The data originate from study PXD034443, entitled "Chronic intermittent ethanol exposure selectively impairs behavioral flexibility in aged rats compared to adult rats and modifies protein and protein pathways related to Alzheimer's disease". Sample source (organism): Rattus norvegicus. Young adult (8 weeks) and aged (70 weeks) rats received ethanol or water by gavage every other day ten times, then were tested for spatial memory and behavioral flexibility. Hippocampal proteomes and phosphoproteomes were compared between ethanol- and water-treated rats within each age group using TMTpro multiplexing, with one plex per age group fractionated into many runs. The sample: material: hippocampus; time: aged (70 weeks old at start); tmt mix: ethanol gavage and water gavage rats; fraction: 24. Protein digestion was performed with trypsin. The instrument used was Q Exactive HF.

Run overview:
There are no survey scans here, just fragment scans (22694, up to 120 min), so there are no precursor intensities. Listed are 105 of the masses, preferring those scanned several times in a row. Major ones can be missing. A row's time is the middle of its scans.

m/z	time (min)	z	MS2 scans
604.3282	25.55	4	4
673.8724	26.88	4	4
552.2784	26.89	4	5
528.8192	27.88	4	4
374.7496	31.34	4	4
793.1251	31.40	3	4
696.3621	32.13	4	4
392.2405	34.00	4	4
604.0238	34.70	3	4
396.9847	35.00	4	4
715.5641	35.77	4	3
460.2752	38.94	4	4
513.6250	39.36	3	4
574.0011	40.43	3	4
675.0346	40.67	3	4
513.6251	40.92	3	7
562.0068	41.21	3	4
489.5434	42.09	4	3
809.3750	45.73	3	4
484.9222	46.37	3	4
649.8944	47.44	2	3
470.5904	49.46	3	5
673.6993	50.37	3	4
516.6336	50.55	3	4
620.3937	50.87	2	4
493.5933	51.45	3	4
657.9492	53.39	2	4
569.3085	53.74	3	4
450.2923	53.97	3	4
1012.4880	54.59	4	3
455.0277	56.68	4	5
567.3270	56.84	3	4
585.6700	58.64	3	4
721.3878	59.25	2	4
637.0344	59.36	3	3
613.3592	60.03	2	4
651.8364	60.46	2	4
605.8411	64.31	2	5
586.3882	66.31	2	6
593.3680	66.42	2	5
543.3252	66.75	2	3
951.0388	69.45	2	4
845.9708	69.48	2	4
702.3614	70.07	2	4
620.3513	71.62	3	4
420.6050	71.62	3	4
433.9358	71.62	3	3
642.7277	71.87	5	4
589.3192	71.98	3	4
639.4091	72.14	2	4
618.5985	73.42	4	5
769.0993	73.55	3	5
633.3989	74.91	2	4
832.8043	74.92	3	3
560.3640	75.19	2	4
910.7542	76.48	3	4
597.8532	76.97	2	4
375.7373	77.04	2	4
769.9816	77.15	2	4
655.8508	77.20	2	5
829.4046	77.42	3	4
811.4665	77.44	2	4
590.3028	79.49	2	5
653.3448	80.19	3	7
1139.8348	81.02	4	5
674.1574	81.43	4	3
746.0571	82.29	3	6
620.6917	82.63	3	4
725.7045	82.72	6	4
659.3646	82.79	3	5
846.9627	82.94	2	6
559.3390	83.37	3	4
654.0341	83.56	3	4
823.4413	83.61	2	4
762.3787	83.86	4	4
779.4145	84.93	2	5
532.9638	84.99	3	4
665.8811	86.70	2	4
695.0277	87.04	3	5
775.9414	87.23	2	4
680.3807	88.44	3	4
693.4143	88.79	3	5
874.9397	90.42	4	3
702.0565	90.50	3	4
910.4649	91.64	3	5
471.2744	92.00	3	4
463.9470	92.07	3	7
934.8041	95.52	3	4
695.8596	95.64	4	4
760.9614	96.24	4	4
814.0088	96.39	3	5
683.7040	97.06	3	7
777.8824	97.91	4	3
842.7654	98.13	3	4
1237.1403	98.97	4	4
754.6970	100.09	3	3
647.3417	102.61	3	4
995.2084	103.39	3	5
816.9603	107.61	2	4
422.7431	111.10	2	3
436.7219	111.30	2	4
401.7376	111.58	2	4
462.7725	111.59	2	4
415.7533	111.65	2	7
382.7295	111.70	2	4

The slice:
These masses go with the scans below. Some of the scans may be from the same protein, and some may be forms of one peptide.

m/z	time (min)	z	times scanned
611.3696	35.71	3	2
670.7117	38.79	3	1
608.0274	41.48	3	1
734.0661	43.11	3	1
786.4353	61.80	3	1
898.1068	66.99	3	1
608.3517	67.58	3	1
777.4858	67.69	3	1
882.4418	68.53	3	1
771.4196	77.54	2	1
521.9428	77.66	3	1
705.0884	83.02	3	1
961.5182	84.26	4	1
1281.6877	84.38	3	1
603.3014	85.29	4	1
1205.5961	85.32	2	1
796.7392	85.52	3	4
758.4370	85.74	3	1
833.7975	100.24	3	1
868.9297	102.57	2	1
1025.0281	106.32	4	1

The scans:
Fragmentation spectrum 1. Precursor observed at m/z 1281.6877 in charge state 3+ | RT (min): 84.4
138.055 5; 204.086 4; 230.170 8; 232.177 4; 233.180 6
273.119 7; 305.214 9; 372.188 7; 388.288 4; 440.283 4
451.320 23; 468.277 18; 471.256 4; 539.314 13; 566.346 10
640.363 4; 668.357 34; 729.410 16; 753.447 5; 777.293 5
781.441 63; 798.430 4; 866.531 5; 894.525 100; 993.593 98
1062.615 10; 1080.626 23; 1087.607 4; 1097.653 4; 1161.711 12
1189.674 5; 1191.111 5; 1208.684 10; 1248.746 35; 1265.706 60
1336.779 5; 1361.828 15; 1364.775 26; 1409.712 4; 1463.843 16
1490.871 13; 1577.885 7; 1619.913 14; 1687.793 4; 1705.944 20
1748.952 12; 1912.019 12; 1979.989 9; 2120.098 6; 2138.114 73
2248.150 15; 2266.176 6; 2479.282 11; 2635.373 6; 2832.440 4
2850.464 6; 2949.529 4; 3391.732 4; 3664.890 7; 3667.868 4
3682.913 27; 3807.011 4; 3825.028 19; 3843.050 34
Peak assignments: 451.320 y1 +K[TMTpro]; 566.346 y2 +D; 729.410 y3 +Y; 1161.711 y4 +K[TMTpro]; 1248.746 y5 +S; 1361.828 y6 +I; 1490.871 y7 +E; 1619.913 y8 +E; 1748.952 y9 +E; 1912.019 y10 +Y; 2138.114 y12 +PE; 2266.176 y13 +Q; 2479.282 y15 +VN; 2635.373 y17 +GV; 2850.464 y19 +SQ; 2949.529 y20 +V; 468.277 b1 +[TMTpro]-Y; 539.314 b2 +A; 668.357 b3 +E; 781.441 b4 +L; 894.525 b5 +L; 993.593 b6 +V; 1080.626 b7 +S; 1208.684 b8 +Q; 1265.706 b9 +G; 1364.775 b10 +V; 1463.843 b11 +V; 1577.885 b12 +N; 1705.944 b13 +Q; 2120.098 y12-H2O; 2248.150 y13-H2O; 2832.440 y19-H2O; 1062.615 b7-H2O; 440.283 a1; 640.363 a3; 753.447 a4; 866.531 a5; 1336.779 a10; 3843.050 precursor; 273.119 internal-SQG; 372.188 internal-VSQG; 777.293 internal-PEYEEE; 798.430 internal-SK[TMTpro]YD; 305.214 tag ion
Best candidate: [TMTpro]-YAELLVSQGVVNQPEYEEEISK[TMTpro]YDK[TMTpro]
Confidence: 0.99
Protein: 2-oxoglutarate dehydrogenase complex component E1 (Ogdh, Q5XI78)

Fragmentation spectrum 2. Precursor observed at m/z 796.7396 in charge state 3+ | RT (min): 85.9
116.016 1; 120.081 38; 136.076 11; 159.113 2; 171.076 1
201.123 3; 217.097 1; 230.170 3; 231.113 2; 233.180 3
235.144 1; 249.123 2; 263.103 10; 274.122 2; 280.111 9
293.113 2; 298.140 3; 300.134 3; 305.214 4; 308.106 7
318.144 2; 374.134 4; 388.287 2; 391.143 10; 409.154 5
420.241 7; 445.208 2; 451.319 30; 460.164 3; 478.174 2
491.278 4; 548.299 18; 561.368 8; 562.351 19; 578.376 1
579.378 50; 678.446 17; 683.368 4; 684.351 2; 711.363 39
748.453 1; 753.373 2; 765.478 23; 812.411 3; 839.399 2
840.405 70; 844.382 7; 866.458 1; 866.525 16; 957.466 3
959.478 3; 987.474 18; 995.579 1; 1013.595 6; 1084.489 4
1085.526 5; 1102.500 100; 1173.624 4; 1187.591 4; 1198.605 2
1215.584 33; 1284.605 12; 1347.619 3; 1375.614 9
Peak assignments: 451.319 y1 +K[TMTpro]; 579.378 y2 +Q; 678.446 y3 +V; 765.478 y4 +S; 866.525 y5 +T; 1013.595 y6 +F; 1173.624 y7 +C[Carbamidomethyl]; 420.241 b1 +[TMTpro]-D; 491.278 b2 +A; 548.299 b3 +G; 711.363 b4 +Y; 840.405 b5 +E; 987.474 b6 +F; 1102.500 b7 +D; 1215.584 b8 +I; 1375.614 b9 +C[Carbamidomethyl]; 561.368 y2-H2O; 562.351 y2-NH3; 748.453 y4-NH3; 995.579 y6-H2O; 1084.489 b7-H2O; 683.368 a4; 812.411 a5; 959.478 a6; 1187.591 a8; 1347.619 a9; 231.113 internal-FT-H2O; 249.123 internal-FT; 263.103 internal-FD; 274.122 internal-IC[Carbamidomethyl]; 280.111 internal-C[Carbamidomethyl]F-CO; 293.113 internal-YE; 308.106 internal-C[Carbamidomethyl]F; 391.143 internal-C[Carbamidomethyl]FT-H2O; 409.154 internal-C[Carbamidomethyl]FT; 120.081 imm F; 136.076 imm Y; 305.214 tag ion
Best candidate: [TMTpro]-DAGYEFDIC[Carbamidomethyl]FTSVQK[TMTpro]
Confidence: 0.99
Protein: Phosphoglycerate mutase 1 (Pgam1, P25113)

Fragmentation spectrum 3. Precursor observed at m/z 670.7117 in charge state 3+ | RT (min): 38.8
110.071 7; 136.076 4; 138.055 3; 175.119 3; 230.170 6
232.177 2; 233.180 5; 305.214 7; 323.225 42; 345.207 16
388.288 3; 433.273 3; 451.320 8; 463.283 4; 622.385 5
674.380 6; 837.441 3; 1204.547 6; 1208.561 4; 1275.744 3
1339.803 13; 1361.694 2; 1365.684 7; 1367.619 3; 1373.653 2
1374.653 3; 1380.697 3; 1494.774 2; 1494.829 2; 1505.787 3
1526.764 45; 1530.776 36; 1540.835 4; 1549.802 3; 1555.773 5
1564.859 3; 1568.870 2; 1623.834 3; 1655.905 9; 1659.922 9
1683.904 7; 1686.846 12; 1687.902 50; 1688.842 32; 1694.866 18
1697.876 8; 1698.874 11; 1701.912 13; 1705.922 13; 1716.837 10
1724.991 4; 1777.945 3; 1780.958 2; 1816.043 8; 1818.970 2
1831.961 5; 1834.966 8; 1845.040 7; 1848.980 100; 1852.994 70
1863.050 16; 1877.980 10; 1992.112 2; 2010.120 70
Peak assignments: nothing assigned
Best candidate: unidentified

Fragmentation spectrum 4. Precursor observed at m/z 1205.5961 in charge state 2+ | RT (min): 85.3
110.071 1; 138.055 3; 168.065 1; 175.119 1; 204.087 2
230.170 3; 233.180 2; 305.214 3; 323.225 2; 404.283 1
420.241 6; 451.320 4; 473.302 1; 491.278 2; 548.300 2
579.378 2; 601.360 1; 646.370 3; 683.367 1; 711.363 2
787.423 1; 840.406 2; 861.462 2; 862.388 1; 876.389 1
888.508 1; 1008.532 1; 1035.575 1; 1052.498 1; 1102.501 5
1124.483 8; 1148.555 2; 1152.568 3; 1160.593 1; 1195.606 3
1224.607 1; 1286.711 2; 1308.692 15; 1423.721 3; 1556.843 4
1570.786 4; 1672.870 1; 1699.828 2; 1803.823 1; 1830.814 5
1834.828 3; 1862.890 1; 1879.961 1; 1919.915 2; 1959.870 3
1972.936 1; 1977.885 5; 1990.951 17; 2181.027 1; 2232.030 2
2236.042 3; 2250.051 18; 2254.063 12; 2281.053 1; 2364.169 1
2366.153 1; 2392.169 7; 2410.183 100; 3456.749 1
Peak assignments: nothing assigned
Best candidate: unassigned

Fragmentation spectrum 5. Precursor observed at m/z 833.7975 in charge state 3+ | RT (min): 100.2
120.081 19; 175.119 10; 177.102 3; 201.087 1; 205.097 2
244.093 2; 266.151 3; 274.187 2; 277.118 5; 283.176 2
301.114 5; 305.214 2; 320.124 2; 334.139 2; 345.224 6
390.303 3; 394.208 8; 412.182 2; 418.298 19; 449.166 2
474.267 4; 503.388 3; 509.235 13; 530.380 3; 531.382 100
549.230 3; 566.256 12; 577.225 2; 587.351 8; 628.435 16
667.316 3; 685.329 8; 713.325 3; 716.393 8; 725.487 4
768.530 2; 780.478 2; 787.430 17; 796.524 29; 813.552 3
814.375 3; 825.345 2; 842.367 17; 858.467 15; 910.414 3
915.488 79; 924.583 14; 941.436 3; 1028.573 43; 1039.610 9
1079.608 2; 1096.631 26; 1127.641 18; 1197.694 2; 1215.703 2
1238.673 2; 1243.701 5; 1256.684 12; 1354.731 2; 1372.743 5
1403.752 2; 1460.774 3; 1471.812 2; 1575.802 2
Peak assignments: 175.119 y1 +R; 274.187 y2 +V; 345.224 y3 +A; 474.267 y4 +E; 587.351 y5 +L; 716.393 y6 +E; 787.430 y7 +A; 858.467 y8 +A; 915.488 y9 +G; 1028.573 y10 +L; 1127.641 y11 +V; 1256.684 y12 +E; 1403.752 y13 +F; 1460.774 y14 +G; 1575.802 y15 +D; 418.298 b1 +[TMTpro]-L; 531.382 b2 +L; 628.435 b3 +P; 725.487 b4 +P; 796.524 b5 +A; 924.583 b6 +Q; 1039.610 b7 +D; 1096.631 b8 +G; 1243.701 b9 +F; 1372.743 b10 +E; 1471.812 b11 +V; 1238.673 y12-H2O; 1079.608 b8-NH3; 1354.731 b10-H2O; 390.303 a1; 503.388 a2; 768.530 a5; 1215.703 a9; 177.102 internal-GF-CO; 201.087 internal-AE; 205.097 internal-GF; 244.093 internal-QD; 266.151 internal-PPA; 277.118 internal-FE; 301.114 internal-QDG; 320.124 internal-DGF; 334.139 internal-GFE; 394.208 internal-PPAQ; 412.182 internal-PAQD; 449.166 internal-DGFE; 509.235 internal-PPAQD; 566.256 internal-PPAQDG; 120.081 imm F; 305.214 tag ion
Best candidate: [TMTpro]-LLPPAQDGFEVLGAAELEAVR
Confidence: 0.99
Protein: Immunity-related GTPase Q (Irgq, A0ABK0M2S5)

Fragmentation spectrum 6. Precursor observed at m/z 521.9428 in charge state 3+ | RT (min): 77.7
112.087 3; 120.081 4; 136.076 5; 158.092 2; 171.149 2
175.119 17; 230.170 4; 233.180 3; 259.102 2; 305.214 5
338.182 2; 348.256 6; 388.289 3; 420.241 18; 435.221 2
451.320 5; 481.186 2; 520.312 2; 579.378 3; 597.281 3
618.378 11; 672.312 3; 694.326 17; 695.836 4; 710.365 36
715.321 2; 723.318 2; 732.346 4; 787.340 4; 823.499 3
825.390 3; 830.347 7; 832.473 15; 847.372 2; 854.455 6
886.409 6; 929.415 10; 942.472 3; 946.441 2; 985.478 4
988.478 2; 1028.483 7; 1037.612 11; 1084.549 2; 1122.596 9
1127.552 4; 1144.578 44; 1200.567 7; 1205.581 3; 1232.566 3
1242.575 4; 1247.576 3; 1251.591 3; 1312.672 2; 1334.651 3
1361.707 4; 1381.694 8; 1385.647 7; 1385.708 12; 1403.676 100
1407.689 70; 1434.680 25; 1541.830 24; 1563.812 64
Peak assignments: 175.119 y1 +R; 338.182 y2 +Y; 597.281 y4 +VC[Carbamidomethyl]; 710.365 y5 +L; 847.372 y6 +D[Cation:Na]; 946.441 y7 +V; 1144.578 y9 +VV; 420.241 b1 +[TMTpro]-D; 618.378 b3 +VV; 854.455 b5 +VD[Cation:Na]; 158.092 y1-NH3; 481.186 y3-NH3; 830.347 y6-NH3; 929.415 y7-NH3; 1028.483 y8-NH3; 1127.552 y9-NH3; 1563.812 precursor; 435.221 internal-VVVD[Cation:Na]; 112.087 imm R-NH3; 136.076 imm Y; 305.214 tag ion
Best candidate: [TMTpro]-DVVVDLVC[Carbamidomethyl]YR + a sodium ion in place of a proton (+21.982 Da) (site open)
Confidence: 0.90
Protein: 2-oxoglutarate dehydrogenase complex component E1 (Ogdh, Q5XI78) (or a close relative)

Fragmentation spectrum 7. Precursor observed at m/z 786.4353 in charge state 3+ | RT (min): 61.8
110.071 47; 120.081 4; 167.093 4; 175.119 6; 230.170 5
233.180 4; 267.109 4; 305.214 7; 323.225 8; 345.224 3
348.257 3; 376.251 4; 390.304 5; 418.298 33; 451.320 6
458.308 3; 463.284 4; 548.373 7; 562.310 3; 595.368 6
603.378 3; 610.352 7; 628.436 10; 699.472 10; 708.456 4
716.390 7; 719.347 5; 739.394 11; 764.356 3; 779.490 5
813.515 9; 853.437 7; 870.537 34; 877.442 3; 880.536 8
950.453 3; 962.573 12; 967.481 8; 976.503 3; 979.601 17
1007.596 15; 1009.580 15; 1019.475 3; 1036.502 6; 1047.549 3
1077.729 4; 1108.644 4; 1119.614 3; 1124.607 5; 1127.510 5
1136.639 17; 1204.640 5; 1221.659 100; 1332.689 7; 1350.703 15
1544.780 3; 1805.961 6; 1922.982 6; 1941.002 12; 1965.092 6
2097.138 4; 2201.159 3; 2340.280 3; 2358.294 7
Peak assignments: 175.119 y1 +R; 345.224 y3 +AV; 458.308 y4 +L; 595.368 y5 +H; 708.456 y6 +L; 779.490 y7 +A; 880.536 y8 +T; 1009.580 y9 +E; 1124.607 y10 +D; 1221.659 y11 +P; 1350.703 y12 +E; 1544.780 y14 +GH; 418.298 b1 +[TMTpro]-I; 628.436 b3 +PL; 699.472 b4 +A; 813.515 b5 +N; 870.537 b6 +G; 1007.596 b7 +H; 1136.639 b8 +E; 1204.640 y11-NH3; 1332.689 y12-H2O; 1922.982 y18-NH3; 1119.614 b8-NH3; 390.304 a1; 979.601 a7; 1108.644 a8; 267.109 internal-HE; 110.071 imm H; 305.214 tag ion
Best candidate: [TMTpro]-IPLANGHEPDETALHLAVR
Confidence: 0.99
Protein: a variant or close relative of Arf-GAP with SH3 domain, ANK repeat and PH domain-containing protein 1 (Asap1, Q1AAU6)

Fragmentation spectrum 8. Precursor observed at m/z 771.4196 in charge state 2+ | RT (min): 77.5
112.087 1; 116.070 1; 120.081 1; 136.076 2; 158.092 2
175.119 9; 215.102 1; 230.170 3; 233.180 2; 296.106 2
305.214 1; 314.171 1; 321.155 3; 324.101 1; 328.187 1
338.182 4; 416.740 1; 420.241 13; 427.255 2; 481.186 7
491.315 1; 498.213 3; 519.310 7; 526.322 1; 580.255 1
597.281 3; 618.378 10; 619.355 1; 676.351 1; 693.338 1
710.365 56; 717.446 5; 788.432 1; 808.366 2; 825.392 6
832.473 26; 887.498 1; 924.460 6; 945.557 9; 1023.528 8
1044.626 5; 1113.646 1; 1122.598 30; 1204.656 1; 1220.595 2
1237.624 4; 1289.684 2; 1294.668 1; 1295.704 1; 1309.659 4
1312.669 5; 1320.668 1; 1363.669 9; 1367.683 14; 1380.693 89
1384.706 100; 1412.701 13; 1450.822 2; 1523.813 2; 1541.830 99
Compared with scan 6, the neutral mass is about 21.98 Da lighter. Recurring here: scan 6's b1, b3, y1, y2, y4 and y5. Moved by the same mass: scan 6's b5 to 832.473, y6 to 825.392, y7 to 924.460, y9 to 1122.598.
Peak assignments: 175.119 y1 +R; 338.182 y2 +Y; 498.213 y3 +C[Carbamidomethyl]; 597.281 y4 +V; 710.365 y5 +L; 825.392 y6 +D; 924.460 y7 +V; 1023.528 y8 +V; 1122.598 y9 +V; 420.241 b1 +[TMTpro]-D; 519.310 b2 +V; 618.378 b3 +V; 717.446 b4 +V; 832.473 b5 +D; 945.557 b6 +L; 1044.626 b7 +V; 1204.656 b8 +C[Carbamidomethyl]; 158.092 y1-NH3; 321.155 y2-NH3; 481.186 y3-NH3; 580.255 y4-NH3; 693.338 y5-NH3; 808.366 y6-NH3; 491.315 a2; 1541.830 precursor; 314.171 internal-VVD; 328.187 internal-VDL; 427.255 internal-VVDL; 112.087 imm R-NH3; 136.076 imm Y; 305.214 tag ion
Best candidate: [TMTpro]-DVVVDLVC[Carbamidomethyl]YR
Confidence: 0.99
Protein: 2-oxoglutarate dehydrogenase complex component E1 (Ogdh, Q5XI78) (or a close relative)

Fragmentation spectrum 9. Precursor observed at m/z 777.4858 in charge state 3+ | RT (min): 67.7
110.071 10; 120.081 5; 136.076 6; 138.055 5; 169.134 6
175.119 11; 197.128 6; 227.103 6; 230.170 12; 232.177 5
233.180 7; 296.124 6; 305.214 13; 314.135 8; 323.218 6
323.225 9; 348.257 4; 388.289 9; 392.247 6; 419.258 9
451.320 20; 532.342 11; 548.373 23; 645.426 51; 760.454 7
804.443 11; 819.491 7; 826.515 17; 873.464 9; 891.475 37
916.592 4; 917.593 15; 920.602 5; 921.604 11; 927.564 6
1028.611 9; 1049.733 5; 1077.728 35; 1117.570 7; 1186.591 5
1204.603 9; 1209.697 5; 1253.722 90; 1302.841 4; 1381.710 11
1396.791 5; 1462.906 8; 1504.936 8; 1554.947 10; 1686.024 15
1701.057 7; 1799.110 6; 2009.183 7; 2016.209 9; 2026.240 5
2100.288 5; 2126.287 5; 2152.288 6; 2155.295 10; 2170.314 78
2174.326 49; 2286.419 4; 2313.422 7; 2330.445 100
Peak assignments: 175.119 y1 +R; 826.515 y7; 927.564 y8 +T; 1028.611 y9 +T; 1253.722 y11 +PQ; 1686.024 y12 +K[TMTpro]; 1799.110 y13 +L; 419.258 b1 +[TMTpro]-N; 532.342 b2 +L; 645.426 b3 +L; 1077.728 b4 +K[TMTpro]; 1302.841 b6 +PQ; 1504.936 b8 +TT; 1701.057 b10 +PV; 1049.733 a4; 2330.445 precursor; 305.214 tag ion
Best candidate: [TMTpro]-NLLK[TMTpro]PQTTPVIQTLR
Confidence: 0.99
Protein: Polyamine-transporting ATPase 13A2 (Atp13a2, F1MAA4)
Further peaks fit a co-eluting peptide: [TMTpro]-SPSDLSPESPVLSSPPK[TMTpro], 3+, precursor 778.10. Ions: 451.320 y1; 548.373 y2; 804.443 b5; 819.491 y5; 891.475 b6; 1117.570 b8; 1204.603 b9

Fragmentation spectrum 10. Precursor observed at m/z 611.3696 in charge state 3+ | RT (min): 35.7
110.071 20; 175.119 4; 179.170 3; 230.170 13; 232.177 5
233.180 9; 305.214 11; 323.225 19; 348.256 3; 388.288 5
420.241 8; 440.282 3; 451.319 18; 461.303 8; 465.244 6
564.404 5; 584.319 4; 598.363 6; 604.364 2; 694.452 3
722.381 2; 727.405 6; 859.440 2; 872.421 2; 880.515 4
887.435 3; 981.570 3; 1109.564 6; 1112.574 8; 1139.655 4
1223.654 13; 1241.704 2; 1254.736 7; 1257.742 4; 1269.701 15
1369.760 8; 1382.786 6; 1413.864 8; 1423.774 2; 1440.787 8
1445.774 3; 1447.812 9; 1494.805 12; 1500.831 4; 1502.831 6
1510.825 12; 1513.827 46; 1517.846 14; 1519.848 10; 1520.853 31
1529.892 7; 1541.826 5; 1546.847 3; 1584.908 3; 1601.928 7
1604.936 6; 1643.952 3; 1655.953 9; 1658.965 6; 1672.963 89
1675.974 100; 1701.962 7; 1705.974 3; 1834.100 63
Peak assignments: 451.319 y1 +K[TMTpro]; 564.404 y2 +I; 420.241 b1 +[TMTpro]-D; 1139.655 b5; 305.214 tag ion
Best candidate: [TMTpro]-DK[TMTpro]TGEEIK[TMTpro]
Confidence: 0.90
Protein: ATP synthase mitochondrial F1 complex assembly factor 1 (Predicted), isoform CRA_a (Atpaf1, A6JZ48)

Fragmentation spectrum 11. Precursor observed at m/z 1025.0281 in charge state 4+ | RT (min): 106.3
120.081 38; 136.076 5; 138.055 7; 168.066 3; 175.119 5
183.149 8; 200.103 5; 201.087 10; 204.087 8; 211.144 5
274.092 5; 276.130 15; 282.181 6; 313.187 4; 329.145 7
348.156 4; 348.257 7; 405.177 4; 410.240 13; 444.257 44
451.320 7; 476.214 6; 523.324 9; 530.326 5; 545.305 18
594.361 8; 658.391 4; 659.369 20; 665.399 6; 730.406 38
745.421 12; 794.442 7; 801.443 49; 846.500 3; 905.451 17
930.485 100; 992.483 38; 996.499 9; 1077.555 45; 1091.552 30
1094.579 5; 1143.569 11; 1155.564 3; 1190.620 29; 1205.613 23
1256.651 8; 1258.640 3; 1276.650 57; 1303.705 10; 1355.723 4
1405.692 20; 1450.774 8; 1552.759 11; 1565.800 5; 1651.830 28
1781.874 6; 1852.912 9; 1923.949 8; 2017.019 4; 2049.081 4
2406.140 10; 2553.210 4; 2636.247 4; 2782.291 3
Peak assignments: 175.119 y1 +R; 444.257 y4 +PAT; 545.305 y5 +T; 658.391 y6 +L; 745.421 y7 +S; 905.451 y8 +C[Carbamidomethyl]; 992.483 y9 +S; 1091.552 y10 +V; 1190.620 y11 +V; 1303.705 y12 +I; 1450.774 y13 +F; 1565.800 y14 +D; 1781.874 y16 +ES; 1852.912 y17 +A; 1923.949 y18 +A; 530.326 b2 +[TMTpro]-PQ; 659.369 b3 +E; 730.406 b4 +A; 801.443 b5 +A; 930.485 b6 +E; 1077.555 b7 +F; 1205.613 b8 +Q; 1276.650 b9 +A; 1405.692 b10 +E; 1552.759 b11 +F; 1651.830 b12 +V; 1258.640 b9-H2O; 183.149 internal-PI-CO; 200.103 internal-QA; 201.087 internal-EA; 211.144 internal-PI; 282.181 internal-PIA; 313.187 internal-IAQ; 329.145 internal-QEA; 348.156 internal-AEF; 405.177 internal-EFQ; 410.240 internal-PIAQ; 476.214 internal-AEFQ; 523.324 internal-PIAQL; 594.361 internal-PIAQLA; 120.081 imm F
Best candidate: [TMTpro]-PQEAAEFQAEFVPIAQLAAESDFIVVSC[Carbamidomethyl]SLTPATR
Confidence: 0.99
Protein: Glyoxylate reductase/hydroxypyruvate reductase (Grhpr, A0A8J8XIM5)

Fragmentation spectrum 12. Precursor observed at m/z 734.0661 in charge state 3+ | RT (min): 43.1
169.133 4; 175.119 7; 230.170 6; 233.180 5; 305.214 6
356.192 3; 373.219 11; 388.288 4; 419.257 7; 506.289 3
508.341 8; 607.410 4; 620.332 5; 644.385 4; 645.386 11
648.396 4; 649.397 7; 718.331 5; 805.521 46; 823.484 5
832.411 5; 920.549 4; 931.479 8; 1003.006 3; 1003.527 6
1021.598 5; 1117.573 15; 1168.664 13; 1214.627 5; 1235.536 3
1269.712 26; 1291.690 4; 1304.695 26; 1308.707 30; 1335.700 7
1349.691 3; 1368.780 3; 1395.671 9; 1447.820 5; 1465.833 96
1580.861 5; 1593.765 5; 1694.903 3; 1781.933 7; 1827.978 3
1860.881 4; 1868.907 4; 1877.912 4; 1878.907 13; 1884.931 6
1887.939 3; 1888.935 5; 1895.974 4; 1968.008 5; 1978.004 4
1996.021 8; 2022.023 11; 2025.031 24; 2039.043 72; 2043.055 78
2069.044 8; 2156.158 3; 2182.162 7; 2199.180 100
Peak assignments: 175.119 y1 +R; 373.219 y3 +PT; 805.521 y4 +K[TMTpro]; 920.549 y5 +D; 1021.598 y6 +T; 1168.664 y7 +F; 1269.712 y8 +T; 1368.780 y9 +V; 1465.833 y10 +P; 1580.861 y11 +D; 1694.903 y12 +N; 1781.933 y13 +S; 419.257 b1 +[TMTpro]-N; 506.289 b2 +S; 620.332 b3 +N; 832.411 b5 +DP; 931.479 b6 +V; 1395.671 b10; 1827.978 b11 +K[TMTpro]; 356.192 y3-NH3; 1447.820 y10-H2O; 718.331 b4-NH3; 645.386 internal-DK[TMTpro]P; 305.214 tag ion
Best candidate: [TMTpro]-NSNDPVTFTDK[TMTpro]PTR
Confidence: 0.99
Protein: Platelet endothelial cell adhesion molecule (Pecam1, Q3SWT0)

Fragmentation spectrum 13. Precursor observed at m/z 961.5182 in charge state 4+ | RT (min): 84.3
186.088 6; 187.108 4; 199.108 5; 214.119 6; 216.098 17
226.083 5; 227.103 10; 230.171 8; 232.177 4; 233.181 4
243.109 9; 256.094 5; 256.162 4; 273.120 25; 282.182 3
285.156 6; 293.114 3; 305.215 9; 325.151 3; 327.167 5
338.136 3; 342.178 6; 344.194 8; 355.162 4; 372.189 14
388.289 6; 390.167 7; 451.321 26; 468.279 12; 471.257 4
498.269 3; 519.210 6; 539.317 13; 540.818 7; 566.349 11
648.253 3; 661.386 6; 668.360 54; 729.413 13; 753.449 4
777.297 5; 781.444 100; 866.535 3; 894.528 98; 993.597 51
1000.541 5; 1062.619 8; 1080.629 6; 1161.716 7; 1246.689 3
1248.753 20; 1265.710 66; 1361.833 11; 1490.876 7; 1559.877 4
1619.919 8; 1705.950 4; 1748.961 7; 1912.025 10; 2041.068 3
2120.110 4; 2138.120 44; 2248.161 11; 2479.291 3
Same neutral mass as scan 1, in a different charge state and at about the same time. Recurring here: that scan's y5, y6, y7, y8, y9, y10, y12 and y15.
Peak assignments: 451.321 y1 +K[TMTpro]; 566.349 y2 +D; 729.413 y3 +Y; 1161.716 y4 +K[TMTpro]; 1248.753 y5 +S; 1361.833 y6 +I; 1490.876 y7 +E; 1619.919 y8 +E; 1748.961 y9 +E; 1912.025 y10 +Y; 2041.068 y11 +E; 2138.120 y12 +P; 2479.291 y15 +VNQ; 468.279 b1 +[TMTpro]-Y; 539.317 b2 +A; 668.360 b3 +E; 781.444 b4 +L; 894.528 b5 +L; 993.597 b6 +V; 1080.629 b7 +S; 1265.710 b9 +QG; 1705.950 b13; 2120.110 y12-H2O; 2248.161 y13-H2O; 1062.619 b7-H2O; 1559.877 b12-H2O; 753.449 a4; 866.535 a5; 186.088 internal-QG; 187.108 internal-VS; 199.108 internal-PE-CO; 214.119 internal-VN; 216.098 internal-SQ; 227.103 internal-PE; 243.109 internal-NQ; 273.120 internal-SQG; 285.156 internal-QGV; 293.114 internal-EY; 342.178 internal-VNQ; 355.162 internal-QPE; 372.189 internal-VSQG; 390.167 internal-PEY; 519.210 internal-PEYE; 648.253 internal-PEYEE; 777.297 internal-PEYEEE; 305.215 tag ion
Best candidate: [TMTpro]-YAELLVSQGVVNQPEYEEEISK[TMTpro]YDK[TMTpro]
Confidence: 0.99
Protein: 2-oxoglutarate dehydrogenase complex component E1 (Ogdh, Q5XI78)

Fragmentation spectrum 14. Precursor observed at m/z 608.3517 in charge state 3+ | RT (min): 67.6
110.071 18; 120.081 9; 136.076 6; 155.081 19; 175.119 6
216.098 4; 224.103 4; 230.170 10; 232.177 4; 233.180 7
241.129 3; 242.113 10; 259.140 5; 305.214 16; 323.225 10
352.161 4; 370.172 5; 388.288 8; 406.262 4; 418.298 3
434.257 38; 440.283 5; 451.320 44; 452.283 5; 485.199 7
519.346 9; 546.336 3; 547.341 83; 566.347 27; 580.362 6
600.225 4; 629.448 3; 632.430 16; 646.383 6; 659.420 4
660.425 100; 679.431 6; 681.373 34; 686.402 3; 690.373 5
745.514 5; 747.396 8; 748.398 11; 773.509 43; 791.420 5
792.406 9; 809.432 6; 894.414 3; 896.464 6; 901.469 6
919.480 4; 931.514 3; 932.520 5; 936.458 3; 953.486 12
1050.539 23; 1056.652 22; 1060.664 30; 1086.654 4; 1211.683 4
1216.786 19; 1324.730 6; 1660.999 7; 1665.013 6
Peak assignments: 451.320 y1 +K[TMTpro]; 566.347 y2 +D; 681.373 y3 +D; 809.432 y4 +Q; 896.464 y5 +S; 953.486 y6 +G; 1050.539 y7 +P; 434.257 b1 +[TMTpro]-E; 547.341 b2 +L; 660.425 b3 +I; 773.509 b4 +L; 791.420 y4-H2O; 792.406 y4-NH3; 936.458 y6-NH3; 406.262 a1; 519.346 a2; 632.430 a3; 745.514 a4; 155.081 internal-PG; 216.098 internal-SQ; 224.103 internal-PGS-H2O; 242.113 internal-PGS; 370.172 internal-PGSQ; 485.199 internal-PGSQD; 600.225 internal-PGSQDD; 305.214 tag ion
Best candidate: [TMTpro]-ELILPGSQDDK[TMTpro]
Confidence: 0.99
Protein: Pannexin-2 (Panx2, P60571)

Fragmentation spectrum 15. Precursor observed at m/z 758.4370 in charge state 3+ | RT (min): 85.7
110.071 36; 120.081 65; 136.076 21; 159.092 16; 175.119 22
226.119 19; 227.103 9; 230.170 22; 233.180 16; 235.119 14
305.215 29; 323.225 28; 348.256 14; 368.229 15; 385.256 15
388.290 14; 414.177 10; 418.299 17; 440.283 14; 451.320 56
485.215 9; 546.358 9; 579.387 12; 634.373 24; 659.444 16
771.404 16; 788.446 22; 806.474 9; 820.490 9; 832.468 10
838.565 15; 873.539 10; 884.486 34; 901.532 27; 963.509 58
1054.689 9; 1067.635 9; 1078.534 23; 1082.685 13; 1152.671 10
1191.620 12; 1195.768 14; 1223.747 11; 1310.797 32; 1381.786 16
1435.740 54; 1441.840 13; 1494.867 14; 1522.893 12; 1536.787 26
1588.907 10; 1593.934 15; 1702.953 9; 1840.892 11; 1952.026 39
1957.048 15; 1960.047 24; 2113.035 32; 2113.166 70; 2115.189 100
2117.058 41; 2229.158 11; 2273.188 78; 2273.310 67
Peak assignments: 175.119 y1 +R; 385.256 y3 +PL; 832.468 y7; 963.509 y8 +M; 1078.534 y9 +D; 1191.620 y10 +I; 1435.740 y12 +PF; 1536.787 y13 +T; 838.565 b2 +[TMTpro]-K[TMTpro]T; 1082.685 b4 +PF; 1195.768 b5 +I; 1310.797 b6 +D; 1441.840 b7 +M; 1588.907 b8 +F; 1702.953 b9 +N; 368.229 y3-NH3; 1054.689 a4; 2273.310 precursor; 120.081 imm F; 305.215 tag ion
Best candidate: [TMTpro]-K[TMTpro]TPFIDMFNSVPLR
Confidence: 0.99
Protein: Non-lysosomal glucosylceramidase (Gba2, Q5M868)

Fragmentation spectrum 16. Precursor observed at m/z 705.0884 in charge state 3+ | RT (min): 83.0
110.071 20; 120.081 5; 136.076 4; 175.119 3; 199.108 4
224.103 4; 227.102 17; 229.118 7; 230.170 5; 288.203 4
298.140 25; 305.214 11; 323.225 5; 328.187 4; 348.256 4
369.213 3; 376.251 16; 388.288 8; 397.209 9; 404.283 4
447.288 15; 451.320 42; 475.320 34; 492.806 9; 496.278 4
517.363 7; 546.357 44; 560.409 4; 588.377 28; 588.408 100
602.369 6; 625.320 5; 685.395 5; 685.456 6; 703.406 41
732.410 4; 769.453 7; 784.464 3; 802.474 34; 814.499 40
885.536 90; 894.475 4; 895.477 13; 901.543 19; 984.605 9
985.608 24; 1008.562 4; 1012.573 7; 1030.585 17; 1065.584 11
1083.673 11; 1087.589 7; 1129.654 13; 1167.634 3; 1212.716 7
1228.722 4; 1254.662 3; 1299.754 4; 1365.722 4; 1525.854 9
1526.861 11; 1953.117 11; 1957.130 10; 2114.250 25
Peak assignments: 451.320 y1 +K[TMTpro]; 588.377 y2 +H; 703.406 y3 +D; 802.474 y4 +V; 901.543 y5 +V; 1030.585 y6 +E; 1129.654 y7 +V; 1228.722 y8 +V; 1299.754 y9 +A; 376.251 b1 +[TMTpro]-A; 475.320 b2 +V; 588.408 b3 +I; 685.456 b4 +P; 814.499 b5 +E; 885.536 b6 +A; 984.605 b7 +V; 1083.673 b8 +V; 1212.716 b9 +E; 685.395 y3-H2O; 784.464 y4-H2O; 1012.573 y6-H2O; 348.256 a1; 560.409 a3; 199.108 internal-PE-CO; 227.102 internal-PE; 229.118 internal-VE; 298.140 internal-PEA; 328.187 internal-VVE; 397.209 internal-PEAV; 496.278 internal-PEAVV; 625.320 internal-PEAVVE; 110.071 imm H; 305.214 tag ion
Best candidate: [TMTpro]-AVIPEAVVEVVDHK[TMTpro]
Confidence: 0.99
Protein: Protein arginine N-methyltransferase 3 (Prmt3, O70467)

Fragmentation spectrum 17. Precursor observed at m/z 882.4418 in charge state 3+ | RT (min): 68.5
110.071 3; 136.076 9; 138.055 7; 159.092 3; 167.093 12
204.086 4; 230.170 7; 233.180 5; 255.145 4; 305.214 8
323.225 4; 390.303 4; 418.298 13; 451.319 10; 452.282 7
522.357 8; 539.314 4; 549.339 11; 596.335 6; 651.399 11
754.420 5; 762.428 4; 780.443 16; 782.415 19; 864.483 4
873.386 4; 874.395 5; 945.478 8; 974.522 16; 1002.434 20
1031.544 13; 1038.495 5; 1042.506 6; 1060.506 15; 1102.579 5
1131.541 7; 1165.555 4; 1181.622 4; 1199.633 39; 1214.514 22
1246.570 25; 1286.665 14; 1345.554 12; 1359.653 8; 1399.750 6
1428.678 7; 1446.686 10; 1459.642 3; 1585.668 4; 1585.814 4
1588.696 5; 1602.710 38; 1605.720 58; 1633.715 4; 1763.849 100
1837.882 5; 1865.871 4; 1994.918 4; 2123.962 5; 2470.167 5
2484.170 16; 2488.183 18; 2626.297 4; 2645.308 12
Peak assignments: 451.319 y1 +K[TMTpro]; 522.357 y2 +A; 651.399 y3 +E; 780.443 y4 +E; 974.522 y5 +H[Carbamidomethyl]; 1031.544 y6 +G; 1102.579 y7 +A; 1199.633 y8 +P; 1286.665 y9 +S; 1399.750 y10 +L; 1585.814 y12 +AD; 452.282 b1 +[TMTpro]-F; 539.314 b2 +S; 596.335 b3 +G; 782.415 b4 +W; 945.478 b5 +Y; 1060.506 b6 +D; 1131.541 b7 +A; 1246.570 b8 +D; 1359.653 b9 +L; 1446.686 b10 +S; 1865.871 b14; 1994.918 b15 +E; 2123.962 b16 +E; 762.428 y4-H2O; 1181.622 y8-H2O; 1428.678 b10-H2O; 754.420 a4; 1837.882 a14; 2645.308 precursor; 110.071 imm H; 136.076 imm Y; 159.092 imm W; 305.214 tag ion
Best candidate: [TMTpro]-FSGWYDADLSPAGH[Carbamidomethyl]EEAK[TMTpro]
Confidence: 0.90
Protein: Phosphoglycerate mutase 1 (Pgam1, P25113)

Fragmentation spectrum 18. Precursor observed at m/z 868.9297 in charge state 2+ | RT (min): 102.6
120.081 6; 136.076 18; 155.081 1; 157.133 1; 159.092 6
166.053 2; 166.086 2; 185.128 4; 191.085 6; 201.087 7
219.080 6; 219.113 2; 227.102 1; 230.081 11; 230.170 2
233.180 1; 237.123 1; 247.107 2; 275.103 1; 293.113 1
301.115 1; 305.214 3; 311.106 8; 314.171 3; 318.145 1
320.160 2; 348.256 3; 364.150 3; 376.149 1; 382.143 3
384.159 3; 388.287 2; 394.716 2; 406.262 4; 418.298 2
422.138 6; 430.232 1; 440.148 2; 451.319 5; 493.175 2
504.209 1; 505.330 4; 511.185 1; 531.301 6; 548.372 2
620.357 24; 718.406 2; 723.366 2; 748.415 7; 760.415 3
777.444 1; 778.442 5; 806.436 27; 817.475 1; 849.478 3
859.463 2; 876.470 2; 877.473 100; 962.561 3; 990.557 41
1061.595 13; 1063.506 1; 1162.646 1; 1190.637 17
Peak assignments: 166.086 y1 +F; 237.123 y2 +A; 384.159 y3 +M[Oxidation]; 406.262 b1 +[TMTpro]-T; 505.330 b2 +V; 620.357 b3 +D; 806.436 b4 +W; 877.473 b5 +A; 990.557 b6 +L; 1061.595 b7 +A; 1190.637 b8 +E; 219.113 y2-H2O; 320.160 y3-CH4SO; 859.463 b5-H2O; 778.442 a4; 849.478 a5; 962.561 a6; 1162.646 a8; 157.133 internal-AL-CO; 185.128 internal-AL; 191.085 internal-M[Oxidation]A-CO; 201.087 internal-AE; 219.080 internal-M[Oxidation]A; 275.103 internal-EY-H2O; 293.113 internal-EY; 311.106 internal-YM[Oxidation]; 314.171 internal-LAE; 364.150 internal-AEY; 382.143 internal-YM[Oxidation]A; 422.138 internal-EYM[Oxidation]-H2O; 440.148 internal-EYM[Oxidation]; 511.185 internal-AEYM[Oxidation]; 120.081 imm F; 136.076 imm Y; 159.092 imm W; 305.214 tag ion
Best candidate: [TMTpro]-TVDWALAEYM[Oxidation]AF
Confidence: 0.99
Protein: 2-oxoglutarate dehydrogenase complex component E1 (Ogdh, Q5XI78) (or a close relative)

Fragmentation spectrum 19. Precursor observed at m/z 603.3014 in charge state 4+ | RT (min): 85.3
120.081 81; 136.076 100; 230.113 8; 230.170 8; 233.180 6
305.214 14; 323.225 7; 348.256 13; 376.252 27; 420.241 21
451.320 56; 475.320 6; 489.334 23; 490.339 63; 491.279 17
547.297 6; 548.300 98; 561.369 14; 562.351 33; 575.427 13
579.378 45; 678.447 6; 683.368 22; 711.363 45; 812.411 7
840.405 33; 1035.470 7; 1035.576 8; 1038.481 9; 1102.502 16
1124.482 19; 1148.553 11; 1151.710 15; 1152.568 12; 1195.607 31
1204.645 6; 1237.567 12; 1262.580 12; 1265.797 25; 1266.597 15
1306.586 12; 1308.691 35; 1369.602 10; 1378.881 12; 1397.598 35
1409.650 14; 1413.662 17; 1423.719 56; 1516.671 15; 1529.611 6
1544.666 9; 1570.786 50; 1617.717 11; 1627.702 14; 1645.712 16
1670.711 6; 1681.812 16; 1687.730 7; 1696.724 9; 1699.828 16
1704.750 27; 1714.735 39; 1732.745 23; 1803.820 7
Relative to scan 2, the neutral mass is about 21.98 Da heavier. Recurring here: scan 2's b1, b2, b3, b4, b5, y1, y2 and y3. Shifted by that mass: that scan's b7 to 1124.482, b8 to 1237.567, b9 to 1397.598.
Peak assignments: 451.320 y1 +K[TMTpro]; 579.378 y2 +Q; 678.447 y3 +V; 1423.719 y9; 1570.786 y10 +F; 1699.828 y11 +E; 420.241 b1 +[TMTpro]-D; 491.279 b2 +A; 548.300 b3 +G; 711.363 b4 +Y; 840.405 b5 +E; 1124.482 b7 +FD[Cation:Na]; 1237.567 b8 +I; 1397.598 b9 +C[Carbamidomethyl]; 1544.666 b10 +F; 1645.712 b11 +T; 1732.745 b12 +S; 561.369 y2-H2O; 562.351 y2-NH3; 1681.812 y11-H2O; 1627.702 b11-H2O; 1714.735 b12-H2O; 683.368 a4; 812.411 a5; 1369.602 a9; 1516.671 a10; 1617.717 a11; 1704.750 a12; 120.081 imm F; 136.076 imm Y; 305.214 tag ion
Best candidate: [TMTpro]-DAGYEFDIC[Carbamidomethyl]FTSVQK[TMTpro] with a sodium ion in place of a proton (+21.982 Da); the site is not settled
Confidence: 0.90
Protein: Phosphoglycerate mutase 1 (Pgam1, P25113)

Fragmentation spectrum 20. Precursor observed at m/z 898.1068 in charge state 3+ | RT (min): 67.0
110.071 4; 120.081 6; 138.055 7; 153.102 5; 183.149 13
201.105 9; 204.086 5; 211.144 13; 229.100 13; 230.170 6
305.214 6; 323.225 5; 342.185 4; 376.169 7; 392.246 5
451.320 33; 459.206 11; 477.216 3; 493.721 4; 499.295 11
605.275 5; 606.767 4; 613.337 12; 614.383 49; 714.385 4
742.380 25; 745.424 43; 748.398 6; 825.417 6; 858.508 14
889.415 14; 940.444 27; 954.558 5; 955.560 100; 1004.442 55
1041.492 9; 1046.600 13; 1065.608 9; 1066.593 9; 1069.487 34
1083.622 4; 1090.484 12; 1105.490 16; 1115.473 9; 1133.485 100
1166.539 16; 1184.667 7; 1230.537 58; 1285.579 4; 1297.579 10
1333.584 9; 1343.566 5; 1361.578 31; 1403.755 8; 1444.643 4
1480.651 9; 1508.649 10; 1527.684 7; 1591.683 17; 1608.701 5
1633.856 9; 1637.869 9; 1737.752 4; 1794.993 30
Peak assignments: 451.320 y1 +K[TMTpro]; 614.383 y2 +Y; 745.424 y3 +M; 858.508 y4 +L; 955.560 y5 +P; 1083.622 y6 +Q; 1184.667 y7 +T; 499.295 b2 +[TMTpro]-GH; 613.337 b3 +N; 742.380 b4 +E; 889.415 b5 +M[Oxidation]; 1004.442 b6 +D; 1133.485 b7 +E; 1230.537 b8 +P; 1361.578 b9 +M; 1508.649 b10 +F; 1737.752 b12 +TQ; 1066.593 y6-NH3; 825.417 b5-CH4SO; 940.444 b6-CH4SO; 493.721 b6-H2O²⁺; 1069.487 b7-CH4SO; 1115.473 b7-H2O; 1166.539 b8-CH4SO; 606.767 b8-H2O²⁺; 1297.579 b9-CH4SO; 1343.566 b9-H2O; 1444.643 b10-CH4SO; 1591.683 b11-H2O; 714.385 a4; 1105.490 a7; 1333.584 a9; 1480.651 a10; 183.149 internal-PL-CO; 201.105 internal-PM-CO; 211.144 internal-PL; 229.100 internal-PM; 342.185 internal-PLM; 376.169 internal-PMF; 477.216 internal-PMFT; 605.275 internal-PMFTQ; 110.071 imm H; 120.081 imm F; 305.214 tag ion
Best candidate: [TMTpro]-GHNEM[Oxidation]DEPMFTQPLMYK[TMTpro]
Confidence: 0.99
Protein: 2-oxoglutarate dehydrogenase complex component E1 (Ogdh, Q5XI78) (or a close relative)

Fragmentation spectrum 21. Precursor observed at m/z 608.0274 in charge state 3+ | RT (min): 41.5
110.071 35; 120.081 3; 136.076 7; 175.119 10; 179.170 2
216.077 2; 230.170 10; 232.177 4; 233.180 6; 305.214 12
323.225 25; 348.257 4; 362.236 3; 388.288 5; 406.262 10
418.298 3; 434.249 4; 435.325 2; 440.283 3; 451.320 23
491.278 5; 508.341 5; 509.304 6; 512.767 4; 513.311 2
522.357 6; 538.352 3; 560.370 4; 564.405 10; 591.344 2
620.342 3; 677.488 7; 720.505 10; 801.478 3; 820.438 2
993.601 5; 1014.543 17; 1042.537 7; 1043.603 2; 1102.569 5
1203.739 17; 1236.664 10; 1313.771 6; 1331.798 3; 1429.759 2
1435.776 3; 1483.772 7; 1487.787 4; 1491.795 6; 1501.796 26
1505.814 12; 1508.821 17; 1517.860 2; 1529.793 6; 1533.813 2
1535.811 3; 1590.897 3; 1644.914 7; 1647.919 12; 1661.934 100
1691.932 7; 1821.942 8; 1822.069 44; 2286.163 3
Peak assignments: 175.119 y1 +R; 720.505 y3 +LK[TMTpro]; 993.601 y6 +SAD; 1203.739 y8 +PI; 1331.798 y9 +Q; 362.236 b1 +[TMTpro]-G; 491.278 b2 +E; 1102.569 b8; 591.344 a3; 1822.069 precursor; 305.214 tag ion
Best candidate: [TMTpro]-GEQPISADLK[TMTpro]R
Confidence: 0.90
Protein: SOS Ras/Rho guanine nucleotide exchange factor 2 (Sos2, A0ABK0M1M3)

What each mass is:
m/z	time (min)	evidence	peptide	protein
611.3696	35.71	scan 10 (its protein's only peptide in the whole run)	[TMTpro]-DK[TMTpro]TGEEIK[TMTpro]	Atpaf1 (rests on one peptide)
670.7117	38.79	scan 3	no label	-
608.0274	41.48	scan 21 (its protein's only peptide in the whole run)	[TMTpro]-GEQPISADLK[TMTpro]R	Sos2 (rests on one peptide)
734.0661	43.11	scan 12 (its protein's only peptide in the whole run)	[TMTpro]-NSNDPVTFTDK[TMTpro]PTR	Pecam1 (rests on one peptide)
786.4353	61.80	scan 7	[TMTpro]-IPLANGHEPDETALHLAVR	a variant or close relative of Asap1
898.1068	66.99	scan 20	[TMTpro]-GHNEM[Oxidation]DEPMFTQPLMYK[TMTpro]	Ogdh (or a close relative)
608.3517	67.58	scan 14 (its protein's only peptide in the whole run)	[TMTpro]-ELILPGSQDDK[TMTpro]	Panx2 (rests on one peptide)
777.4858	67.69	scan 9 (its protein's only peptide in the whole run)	[TMTpro]-NLLK[TMTpro]PQTTPVIQTLR	Atp13a2 (rests on one peptide)
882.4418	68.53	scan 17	[TMTpro]-FSGWYDADLSPAGH[Carbamidomethyl]EEAK[TMTpro]	Pgam1
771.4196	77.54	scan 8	[TMTpro]-DVVVDLVC[Carbamidomethyl]YR	Ogdh (or a close relative)
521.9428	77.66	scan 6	[TMTpro]-DVVVDLVC[Carbamidomethyl]YR, carrying a sodium ion in place of a proton (+21.982 Da) at an undetermined site	Ogdh (or a close relative)
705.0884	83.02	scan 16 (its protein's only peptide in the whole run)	[TMTpro]-AVIPEAVVEVVDHK[TMTpro]	Prmt3 (rests on one peptide)
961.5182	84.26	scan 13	[TMTpro]-YAELLVSQGVVNQPEYEEEISK[TMTpro]YDK[TMTpro]	Ogdh
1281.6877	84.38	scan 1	[TMTpro]-YAELLVSQGVVNQPEYEEEISK[TMTpro]YDK[TMTpro]	Ogdh
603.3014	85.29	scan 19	[TMTpro]-DAGYEFDIC[Carbamidomethyl]FTSVQK[TMTpro] + a sodium ion in place of a proton (+21.982 Da) (site open)	Pgam1
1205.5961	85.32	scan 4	no label	-
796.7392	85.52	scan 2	[TMTpro]-DAGYEFDIC[Carbamidomethyl]FTSVQK[TMTpro]	Pgam1
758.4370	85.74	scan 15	[TMTpro]-K[TMTpro]TPFIDMFNSVPLR	Gba2
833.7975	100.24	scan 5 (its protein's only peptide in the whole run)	[TMTpro]-LLPPAQDGFEVLGAAELEAVR	Irgq (rests on one peptide)
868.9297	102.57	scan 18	[TMTpro]-TVDWALAEYM[Oxidation]AF	Ogdh (or a close relative)
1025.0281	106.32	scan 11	[TMTpro]-PQEAAEFQAEFVPIAQLAAESDFIVVSC[Carbamidomethyl]SLTPATR	Grhpr

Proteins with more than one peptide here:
- Scans 1, 6, 8, 13, 18 and 20: 4 peptides of 2-oxoglutarate dehydrogenase complex component E1 (Ogdh, Q5XI78). These scans cover residues 500-509, 512-528, 540-564 and 650-661 of its 1023 residues. 3 of the peptides could also come from a close relative.
- Scans 2, 17 and 19: 2 peptides of Phosphoglycerate mutase 1 (Pgam1, P25113). These scans cover residues 22-39 and 47-61 of its 254 residues.